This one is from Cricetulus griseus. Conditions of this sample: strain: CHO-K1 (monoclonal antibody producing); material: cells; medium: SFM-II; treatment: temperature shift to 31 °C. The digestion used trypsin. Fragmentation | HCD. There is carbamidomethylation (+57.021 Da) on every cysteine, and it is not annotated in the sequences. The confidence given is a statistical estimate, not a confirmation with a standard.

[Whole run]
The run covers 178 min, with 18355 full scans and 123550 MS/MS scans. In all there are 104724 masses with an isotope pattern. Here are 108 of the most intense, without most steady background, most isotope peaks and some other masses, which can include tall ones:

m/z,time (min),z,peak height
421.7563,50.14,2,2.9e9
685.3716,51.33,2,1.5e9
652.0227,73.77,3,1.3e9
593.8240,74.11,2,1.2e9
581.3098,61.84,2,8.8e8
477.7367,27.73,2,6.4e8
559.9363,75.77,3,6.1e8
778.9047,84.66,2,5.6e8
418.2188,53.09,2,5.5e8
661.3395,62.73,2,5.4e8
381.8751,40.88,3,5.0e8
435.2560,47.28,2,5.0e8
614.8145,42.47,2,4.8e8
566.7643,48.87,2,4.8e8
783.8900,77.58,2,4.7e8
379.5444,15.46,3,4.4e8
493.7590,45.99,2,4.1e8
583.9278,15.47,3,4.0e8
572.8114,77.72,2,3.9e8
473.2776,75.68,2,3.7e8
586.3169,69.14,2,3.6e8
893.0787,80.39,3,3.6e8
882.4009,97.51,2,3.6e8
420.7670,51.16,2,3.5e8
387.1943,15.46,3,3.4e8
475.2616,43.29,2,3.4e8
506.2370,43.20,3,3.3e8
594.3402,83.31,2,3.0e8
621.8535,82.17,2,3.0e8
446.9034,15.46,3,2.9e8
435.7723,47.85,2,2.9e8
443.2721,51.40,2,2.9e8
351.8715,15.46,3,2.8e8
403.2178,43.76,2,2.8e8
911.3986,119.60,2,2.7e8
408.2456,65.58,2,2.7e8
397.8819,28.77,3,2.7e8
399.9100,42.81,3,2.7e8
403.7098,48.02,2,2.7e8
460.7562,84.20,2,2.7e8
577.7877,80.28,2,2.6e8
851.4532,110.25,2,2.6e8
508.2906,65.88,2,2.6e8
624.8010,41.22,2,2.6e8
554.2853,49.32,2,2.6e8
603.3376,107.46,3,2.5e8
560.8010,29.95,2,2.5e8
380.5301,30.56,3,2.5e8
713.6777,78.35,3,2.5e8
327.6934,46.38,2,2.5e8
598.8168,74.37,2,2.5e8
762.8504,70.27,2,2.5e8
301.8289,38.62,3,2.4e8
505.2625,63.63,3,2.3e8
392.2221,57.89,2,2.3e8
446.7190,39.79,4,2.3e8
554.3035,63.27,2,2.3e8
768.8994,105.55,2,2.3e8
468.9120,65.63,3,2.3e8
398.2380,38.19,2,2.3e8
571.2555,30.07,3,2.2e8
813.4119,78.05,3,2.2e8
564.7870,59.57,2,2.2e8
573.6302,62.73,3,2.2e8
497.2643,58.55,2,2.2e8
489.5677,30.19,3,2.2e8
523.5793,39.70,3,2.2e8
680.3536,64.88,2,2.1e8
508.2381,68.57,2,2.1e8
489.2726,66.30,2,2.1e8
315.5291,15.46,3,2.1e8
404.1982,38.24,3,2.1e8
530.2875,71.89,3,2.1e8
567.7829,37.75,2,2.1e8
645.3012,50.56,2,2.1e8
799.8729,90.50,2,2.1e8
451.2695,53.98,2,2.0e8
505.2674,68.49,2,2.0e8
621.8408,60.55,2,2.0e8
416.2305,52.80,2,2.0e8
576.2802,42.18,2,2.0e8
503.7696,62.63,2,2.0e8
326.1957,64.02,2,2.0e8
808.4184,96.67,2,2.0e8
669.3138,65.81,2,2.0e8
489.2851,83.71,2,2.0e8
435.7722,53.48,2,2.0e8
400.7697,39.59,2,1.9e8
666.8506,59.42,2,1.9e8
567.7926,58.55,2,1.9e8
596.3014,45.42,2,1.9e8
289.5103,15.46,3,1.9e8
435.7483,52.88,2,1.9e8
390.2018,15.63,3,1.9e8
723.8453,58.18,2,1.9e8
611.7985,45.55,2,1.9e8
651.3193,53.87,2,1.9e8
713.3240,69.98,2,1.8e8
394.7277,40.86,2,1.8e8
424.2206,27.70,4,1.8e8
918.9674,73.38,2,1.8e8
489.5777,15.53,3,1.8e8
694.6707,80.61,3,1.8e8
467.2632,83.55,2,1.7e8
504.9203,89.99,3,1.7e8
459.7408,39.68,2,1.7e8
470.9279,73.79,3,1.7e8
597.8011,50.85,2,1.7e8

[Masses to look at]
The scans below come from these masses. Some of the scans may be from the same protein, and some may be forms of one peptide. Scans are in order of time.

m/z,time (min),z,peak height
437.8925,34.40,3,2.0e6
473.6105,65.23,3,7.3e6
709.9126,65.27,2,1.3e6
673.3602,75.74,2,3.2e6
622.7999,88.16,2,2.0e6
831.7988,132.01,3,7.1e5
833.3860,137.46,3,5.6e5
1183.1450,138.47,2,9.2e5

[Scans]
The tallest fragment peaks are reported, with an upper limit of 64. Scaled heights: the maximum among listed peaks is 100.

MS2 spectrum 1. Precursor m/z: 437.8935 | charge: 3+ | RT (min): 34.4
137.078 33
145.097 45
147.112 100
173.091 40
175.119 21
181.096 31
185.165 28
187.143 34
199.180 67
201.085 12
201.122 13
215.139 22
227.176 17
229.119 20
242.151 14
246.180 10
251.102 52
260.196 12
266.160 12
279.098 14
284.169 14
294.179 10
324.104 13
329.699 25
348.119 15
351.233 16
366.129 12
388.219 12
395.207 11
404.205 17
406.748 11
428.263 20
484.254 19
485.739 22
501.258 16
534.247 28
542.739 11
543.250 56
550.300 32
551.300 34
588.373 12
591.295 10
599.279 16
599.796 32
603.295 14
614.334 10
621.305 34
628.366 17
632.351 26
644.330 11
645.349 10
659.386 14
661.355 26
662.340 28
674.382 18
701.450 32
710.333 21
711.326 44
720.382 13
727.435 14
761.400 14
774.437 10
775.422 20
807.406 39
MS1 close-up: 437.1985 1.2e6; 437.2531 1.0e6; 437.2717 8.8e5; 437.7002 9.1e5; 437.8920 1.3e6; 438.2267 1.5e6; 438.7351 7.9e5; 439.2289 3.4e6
Shortlist:
1) ILDYSVHAEHK [99%]
From: Protein canopy homolog 4 isoform X1 (Cnpy4, A0A9J7JPI0)
Annotation: {"147.112": "y1", "199.180": "a2", "227.176": "b2", "266.160": "y2-H2O", "284.169": "y2", "348.119": "int. DYS-H2O", "366.129": "int. DYS", "395.207": "y3-H2O", "404.205": "y7^2+", "484.254": "y4", "485.739": "y8^2+", "534.247": "y9-H2O^2+", "543.250": "y9^2+", "599.796": "y10^2+", "603.295": "y5-H2O", "621.305": "y5", "720.382": "y6", "807.406": "y7"}

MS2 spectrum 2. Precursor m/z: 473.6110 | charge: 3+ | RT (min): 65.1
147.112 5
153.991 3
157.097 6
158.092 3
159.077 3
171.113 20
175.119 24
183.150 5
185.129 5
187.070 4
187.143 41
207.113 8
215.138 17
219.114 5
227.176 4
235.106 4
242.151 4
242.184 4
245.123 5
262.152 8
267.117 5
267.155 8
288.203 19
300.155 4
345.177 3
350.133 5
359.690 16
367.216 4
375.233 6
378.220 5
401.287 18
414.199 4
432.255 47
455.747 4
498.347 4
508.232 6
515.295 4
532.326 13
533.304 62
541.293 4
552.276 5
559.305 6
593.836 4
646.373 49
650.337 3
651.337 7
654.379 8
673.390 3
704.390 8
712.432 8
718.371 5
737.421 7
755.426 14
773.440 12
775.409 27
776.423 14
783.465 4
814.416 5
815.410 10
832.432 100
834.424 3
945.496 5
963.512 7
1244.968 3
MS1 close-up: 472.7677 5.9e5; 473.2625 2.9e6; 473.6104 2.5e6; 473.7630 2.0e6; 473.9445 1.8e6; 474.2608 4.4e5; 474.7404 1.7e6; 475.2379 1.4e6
Shortlist:
1) TLLKDTTLTGLSR [99%]
From: Trifunctional enzyme subunit alpha, mitochondrial (Hadha, G3GXQ3)
Annotation: {"158.092": "y1-NH3", "175.119": "y1", "187.143": "a2", "215.138": "b2", "245.123": "y2-NH3", "262.152": "y2", "267.155": "y5^2+", "345.177": "int. KDT", "375.233": "y3", "378.220": "b7-H2O^2+", "432.255": "y4", "515.295": "y5-H2O", "533.304": "y5", "593.836": "y11-H2O^2+", "654.379": "b6-H2O", "755.426": "b7-H2O", "773.440": "b7", "945.496": "y9-H2O", "963.512": "y9"}
Likely co-fragmented peptide: LGENMILR, charge 2, m/z 473.26; its peaks: b2 171.113, y2 288.203, b3 300.155, y3 401.287, b4 414.199, y4 532.326, y5 646.373, y6 775.409, y7 832.432

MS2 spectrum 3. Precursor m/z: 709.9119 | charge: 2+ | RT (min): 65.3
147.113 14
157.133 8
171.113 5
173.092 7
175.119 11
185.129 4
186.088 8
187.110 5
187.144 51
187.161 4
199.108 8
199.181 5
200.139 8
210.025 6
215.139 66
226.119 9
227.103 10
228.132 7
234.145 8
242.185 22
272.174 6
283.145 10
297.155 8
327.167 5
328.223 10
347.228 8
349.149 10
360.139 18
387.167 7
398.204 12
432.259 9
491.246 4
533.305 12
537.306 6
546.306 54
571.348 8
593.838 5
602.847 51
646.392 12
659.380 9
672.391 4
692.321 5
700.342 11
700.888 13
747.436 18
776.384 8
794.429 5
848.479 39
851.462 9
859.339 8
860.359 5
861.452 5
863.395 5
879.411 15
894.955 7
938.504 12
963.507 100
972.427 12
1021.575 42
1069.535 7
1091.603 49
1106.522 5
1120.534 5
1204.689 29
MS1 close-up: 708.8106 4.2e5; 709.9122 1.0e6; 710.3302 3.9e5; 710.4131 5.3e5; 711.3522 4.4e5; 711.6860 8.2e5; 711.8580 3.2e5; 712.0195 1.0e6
The same neutral mass as scan 2, at another charge and at about the same time. The peaks in common include scan 2's b2, y1, y4, y5 and y9.
Shortlist:
1) TLLKDTTLTGLSR [99%]
From: Trifunctional enzyme subunit alpha, mitochondrial (Hadha, G3GXQ3)
Annotation: {"171.113": "int. GL", "175.119": "y1", "187.144": "a2", "215.139": "b2", "242.185": "int. LK", "328.223": "b3", "432.259": "y4", "533.305": "y5", "537.306": "y10-H2O^2+", "546.306": "y10^2+", "571.348": "b5", "593.838": "y11-H2O^2+", "602.847": "y11^2+", "646.392": "y6", "672.391": "b6", "747.436": "y7", "848.479": "y8", "963.507": "y9", "1091.603": "y10", "1204.689": "y11"}

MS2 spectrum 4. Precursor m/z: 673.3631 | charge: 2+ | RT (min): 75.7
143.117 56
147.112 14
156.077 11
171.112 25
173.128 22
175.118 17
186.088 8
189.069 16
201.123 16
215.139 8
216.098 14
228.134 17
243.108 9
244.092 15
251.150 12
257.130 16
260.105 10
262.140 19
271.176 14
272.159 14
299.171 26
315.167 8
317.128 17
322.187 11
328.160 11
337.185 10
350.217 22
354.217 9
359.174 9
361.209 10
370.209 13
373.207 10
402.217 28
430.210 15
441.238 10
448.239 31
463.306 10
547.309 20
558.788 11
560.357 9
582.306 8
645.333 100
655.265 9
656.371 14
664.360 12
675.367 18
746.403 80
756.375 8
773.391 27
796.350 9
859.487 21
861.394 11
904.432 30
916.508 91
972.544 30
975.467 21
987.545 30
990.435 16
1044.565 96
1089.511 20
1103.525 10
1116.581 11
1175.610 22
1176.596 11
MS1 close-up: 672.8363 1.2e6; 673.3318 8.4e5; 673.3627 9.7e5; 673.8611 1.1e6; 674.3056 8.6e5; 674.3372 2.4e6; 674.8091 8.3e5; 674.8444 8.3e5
Shortlist:
1) GLMGAGIAQVSVDK [99%]
From: Trifunctional enzyme subunit alpha, mitochondrial (Hadha, G3GXQ3)
Annotation: {"143.117": "a2", "147.112": "y1", "171.112": "b2", "186.088": "int. GAG", "189.069": "int. MG", "228.134": "int. QV", "260.105": "int. MGA", "262.140": "y2", "299.171": "int. AQV", "315.167": "int. QVS", "317.128": "int. MGAG", "359.174": "b4", "361.209": "y3", "370.209": "int. GIAQ", "402.217": "a5", "430.210": "b5", "448.239": "y4", "547.309": "y5", "582.306": "b7-H2O", "664.360": "p-H2O^2+", "675.367": "y6", "746.403": "y7", "859.487": "y8", "916.508": "y9", "987.545": "y10", "1044.565": "y11", "1175.610": "y12"}

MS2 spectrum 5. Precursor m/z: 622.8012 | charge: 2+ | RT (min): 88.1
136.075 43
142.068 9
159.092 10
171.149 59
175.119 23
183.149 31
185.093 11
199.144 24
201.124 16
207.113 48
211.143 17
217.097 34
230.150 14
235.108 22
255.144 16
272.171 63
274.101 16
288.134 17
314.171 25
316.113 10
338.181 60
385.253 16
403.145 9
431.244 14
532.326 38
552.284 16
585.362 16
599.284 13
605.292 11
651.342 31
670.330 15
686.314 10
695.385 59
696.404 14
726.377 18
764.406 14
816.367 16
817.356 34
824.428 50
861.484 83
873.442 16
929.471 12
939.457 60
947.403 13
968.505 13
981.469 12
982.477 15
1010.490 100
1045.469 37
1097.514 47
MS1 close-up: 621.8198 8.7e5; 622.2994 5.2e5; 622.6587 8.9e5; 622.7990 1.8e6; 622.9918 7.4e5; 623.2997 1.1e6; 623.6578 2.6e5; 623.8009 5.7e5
Shortlist:
1) FSADEYFIPR [99%]
From: Protein archease (LOC103158553, G3H938)
Annotation: {"136.075": "Imm-Y", "175.119": "y1", "183.149": "int. IP-CO", "207.113": "a2", "211.143": "int. IP", "217.097": "b2-H2O", "235.108": "b2", "255.144": "y2-NH3", "272.171": "y2", "274.101": "int. SAD", "288.134": "b3-H2O", "316.113": "int. ADE", "385.253": "y3", "403.145": "int. SADE", "532.326": "y4", "695.385": "y5", "824.428": "y6", "939.457": "y7", "1010.490": "y8", "1097.514": "y9"}
Likely co-fragmented peptide: TKPSPSQFMPLVVDYR, charge 3, m/z 622.33; its peaks: b2 230.150, y2 338.181, y5 651.342, b7 726.377, y7 861.484, b8 873.442

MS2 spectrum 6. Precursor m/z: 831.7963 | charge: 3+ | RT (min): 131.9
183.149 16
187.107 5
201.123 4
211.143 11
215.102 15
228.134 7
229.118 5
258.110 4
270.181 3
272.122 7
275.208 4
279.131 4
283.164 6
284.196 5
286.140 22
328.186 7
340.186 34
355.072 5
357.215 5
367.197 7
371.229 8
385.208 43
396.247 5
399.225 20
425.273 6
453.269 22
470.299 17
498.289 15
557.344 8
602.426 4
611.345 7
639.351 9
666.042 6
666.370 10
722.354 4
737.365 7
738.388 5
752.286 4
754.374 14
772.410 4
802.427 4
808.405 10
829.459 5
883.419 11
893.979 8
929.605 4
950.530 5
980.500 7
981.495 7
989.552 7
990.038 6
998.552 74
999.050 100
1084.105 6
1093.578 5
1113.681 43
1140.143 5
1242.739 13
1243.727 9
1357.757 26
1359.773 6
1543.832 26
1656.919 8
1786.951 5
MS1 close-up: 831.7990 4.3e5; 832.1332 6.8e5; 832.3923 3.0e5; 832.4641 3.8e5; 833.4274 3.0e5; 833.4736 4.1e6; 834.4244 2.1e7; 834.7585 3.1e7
Shortlist:
1) VDLGIPLELWDEPSVEVTLLKK [99%]
From: Protein canopy homolog 4 isoform X1 (Cnpy4, A0A9J7JPI0)
Annotation: {"183.149": "int. IP-CO", "187.107": "a2", "201.123": "int. VT", "211.143": "int. IP", "215.102": "b2", "229.118": "int. DL", "275.208": "y2", "284.196": "int. LGI", "286.140": "int. DLG", "328.186": "b3", "340.186": "int. PLE", "357.215": "a4", "367.197": "b4-H2O", "385.208": "b4", "399.225": "int. DLGI", "453.269": "int. IPLE", "470.299": "a5", "498.289": "b5", "557.344": "y10^2+", "602.426": "y5", "639.351": "int. PLELW", "754.374": "int. PLELWD", "772.410": "y13^2+", "929.605": "y8", "989.552": "y17-H2O^2+", "990.038": "y17-NH3^2+", "998.552": "y17^2+", "999.050": "y17^2+ 13C", "1113.681": "y10", "1140.143": "y20^2+", "1242.739": "y11", "1357.757": "y12", "1543.832": "y13", "1656.919": "y14"}

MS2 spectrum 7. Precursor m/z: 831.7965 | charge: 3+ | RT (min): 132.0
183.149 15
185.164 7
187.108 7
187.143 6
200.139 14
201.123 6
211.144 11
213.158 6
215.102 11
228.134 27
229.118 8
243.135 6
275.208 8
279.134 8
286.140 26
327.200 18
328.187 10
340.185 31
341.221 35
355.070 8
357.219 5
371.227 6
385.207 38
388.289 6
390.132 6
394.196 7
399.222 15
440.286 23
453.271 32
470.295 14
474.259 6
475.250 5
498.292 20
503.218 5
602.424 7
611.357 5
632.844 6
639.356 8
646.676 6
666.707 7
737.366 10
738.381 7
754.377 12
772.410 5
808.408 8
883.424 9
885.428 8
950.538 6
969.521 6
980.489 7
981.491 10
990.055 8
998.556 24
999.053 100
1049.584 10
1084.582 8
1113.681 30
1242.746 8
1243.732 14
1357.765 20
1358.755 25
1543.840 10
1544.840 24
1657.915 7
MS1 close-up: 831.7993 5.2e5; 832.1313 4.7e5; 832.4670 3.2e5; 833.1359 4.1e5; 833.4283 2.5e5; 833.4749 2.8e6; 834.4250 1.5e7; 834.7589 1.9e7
Same precursor as scan 6 and at about the same time. The peaks in common include that scan's y2, y5, y10, y11, y12, y13, y13^2+ and y17^2+.
Shortlist:
1) VDLGIPLELWDEPSVEVTLLKK [99%]
From: Protein canopy homolog 4 isoform X1 (Cnpy4, A0A9J7JPI0)
Annotation: {"187.108": "a2", "215.102": "b2", "275.208": "y2", "286.140": "int. DLG", "328.187": "b3", "340.185": "int. PLE", "385.207": "b4", "388.289": "y3", "399.222": "int. DLGI", "453.271": "int. IPLE", "470.295": "a5", "498.292": "b5", "602.424": "y5", "754.377": "int. PLELWD", "772.410": "y13^2+", "950.538": "b9", "990.055": "y17-NH3^2+", "998.556": "y17^2+", "1113.681": "y10", "1242.746": "y11", "1357.765": "y12", "1543.840": "y13"}

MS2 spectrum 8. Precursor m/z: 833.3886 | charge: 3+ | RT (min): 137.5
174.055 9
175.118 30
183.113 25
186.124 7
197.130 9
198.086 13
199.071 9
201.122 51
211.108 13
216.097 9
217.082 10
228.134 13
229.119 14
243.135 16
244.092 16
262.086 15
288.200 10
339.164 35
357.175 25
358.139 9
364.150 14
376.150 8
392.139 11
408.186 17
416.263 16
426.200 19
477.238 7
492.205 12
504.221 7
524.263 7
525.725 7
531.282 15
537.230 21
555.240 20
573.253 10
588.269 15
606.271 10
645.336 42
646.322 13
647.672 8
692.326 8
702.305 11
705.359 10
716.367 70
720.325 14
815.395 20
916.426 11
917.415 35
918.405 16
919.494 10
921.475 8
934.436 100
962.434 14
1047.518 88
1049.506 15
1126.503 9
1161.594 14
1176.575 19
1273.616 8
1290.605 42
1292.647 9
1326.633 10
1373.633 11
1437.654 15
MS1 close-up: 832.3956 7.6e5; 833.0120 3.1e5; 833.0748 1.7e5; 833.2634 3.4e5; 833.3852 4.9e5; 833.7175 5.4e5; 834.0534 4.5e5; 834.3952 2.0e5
Shortlist:
1) EVQSEFIEVM(ox)NEIW(diox)ANDQIR [90%]
From: Trifunctional enzyme subunit alpha, mitochondrial (Hadha, G3GXQ3)
Annotation: {"175.118": "y1", "198.086": "int. QS-H2O", "199.071": "int. SE-H2O", "201.122": "a2", "211.108": "b2-H2O", "216.097": "int. QS", "217.082": "int. SE", "228.134": "int. VQ", "229.119": "b2", "243.135": "int. IE", "244.092": "int. NE", "262.086": "int. M(ox)N", "288.200": "y2", "339.164": "b3-H2O", "357.175": "b3", "358.139": "int. EVM(ox)-H2O", "364.150": "int. SEF", "376.150": "int. EVM(ox)", "416.263": "y3", "426.200": "b4-H2O", "492.205": "int. QSEF", "524.263": "y8^2+", "531.282": "y4", "555.240": "b5-H2O", "573.253": "b5", "645.336": "y5", "692.326": "a6", "702.305": "b6-H2O", "716.367": "y6", "720.325": "b6", "815.395": "b7-H2O", "916.426": "y7-H2O", "917.415": "y7-NH3", "934.436": "y7", "962.434": "b8", "1047.518": "y8", "1126.503": "y18-H2O^2+", "1176.575": "y9", "1290.605": "y10", "1373.633": "y11-CH4SO", "1437.654": "y11"}

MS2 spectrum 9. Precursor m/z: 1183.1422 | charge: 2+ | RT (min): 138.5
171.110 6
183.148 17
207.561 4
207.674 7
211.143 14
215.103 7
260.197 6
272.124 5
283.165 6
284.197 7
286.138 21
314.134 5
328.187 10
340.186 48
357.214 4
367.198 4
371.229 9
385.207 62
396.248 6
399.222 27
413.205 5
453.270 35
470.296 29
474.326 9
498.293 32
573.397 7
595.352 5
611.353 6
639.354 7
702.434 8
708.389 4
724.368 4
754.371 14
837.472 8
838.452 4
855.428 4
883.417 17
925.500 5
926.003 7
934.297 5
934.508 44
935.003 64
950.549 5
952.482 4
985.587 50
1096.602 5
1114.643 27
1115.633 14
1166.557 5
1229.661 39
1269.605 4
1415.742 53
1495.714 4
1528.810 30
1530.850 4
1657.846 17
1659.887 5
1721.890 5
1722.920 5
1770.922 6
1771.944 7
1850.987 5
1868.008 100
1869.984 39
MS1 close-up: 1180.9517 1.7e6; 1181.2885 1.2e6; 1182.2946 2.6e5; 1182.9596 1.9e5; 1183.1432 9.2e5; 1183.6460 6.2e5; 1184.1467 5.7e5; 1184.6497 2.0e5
Relative to scan 6, this peptide measures about 128.10 Da lighter. The peaks in common include scan 6's b2, b3, b4 and b5. Shifted by that mass: that scan's y5 to 474.326 (y4 here), y10 to 985.587 (y9 here), y11 to 1114.643 (y10 here), y12 to 1229.661 (y11 here), y13 to 1415.742 (y12 here).
Shortlist:
1) VDLGIPLELWDEPSVEVTLLK [99%]
From: Protein canopy homolog 4 isoform X1 (Cnpy4, A0A9J7JPI0)
Annotation: {"183.148": "int. IP-CO", "211.143": "int. IP", "215.103": "b2", "260.197": "y2", "284.197": "int. LGI", "286.138": "int. DLG", "314.134": "int. EPS", "328.187": "b3", "340.186": "int. PLE", "357.214": "a4", "367.198": "b4-H2O", "385.207": "b4", "399.222": "int. DLGI", "413.205": "int. EPSV", "453.270": "int. IPLE", "470.296": "a5", "474.326": "y4", "498.293": "b5", "573.397": "y5", "595.352": "b6", "639.354": "int. PLELW", "702.434": "y6", "837.472": "b8", "925.500": "y16-H2O^2+", "926.003": "y16-NH3^2+", "934.508": "y16^2+", "935.003": "y16^2+ 13C", "950.549": "b9", "985.587": "y9", "1114.643": "y10", "1229.661": "y11", "1415.742": "y12", "1528.810": "y13", "1657.846": "y14", "1850.987": "y16-NH3", "1868.008": "y16"}

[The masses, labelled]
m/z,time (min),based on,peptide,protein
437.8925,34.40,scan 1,ILDYSVHAEHK,Cnpy4
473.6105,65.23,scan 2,TLLKDTTLTGLSR,Hadha
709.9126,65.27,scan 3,TLLKDTTLTGLSR,Hadha
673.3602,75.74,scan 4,GLMGAGIAQVSVDK,Hadha
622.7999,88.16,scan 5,FSADEYFIPR,Protein archease (G3H938)
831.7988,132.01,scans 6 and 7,VDLGIPLELWDEPSVEVTLLKK,Cnpy4
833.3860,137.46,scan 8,EVQSEFIEVM(ox)NEIW(diox)ANDQIR,Hadha
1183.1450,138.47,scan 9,VDLGIPLELWDEPSVEVTLLK,Cnpy4

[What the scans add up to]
- Scans 1, 6, 7 and 9: 3 peptides of Protein canopy homolog 4 isoform X1 (Cnpy4, A0A9J7JPI0). These scans cover residues 103-113 and 139-160 of its 242 residues.
- Scans 2, 3, 4 and 8: 3 peptides of Trifunctional enzyme subunit alpha, mitochondrial (Hadha, G3GXQ3). These scans cover residues 67-86, 370-383 and 387-399 of its 763 residues.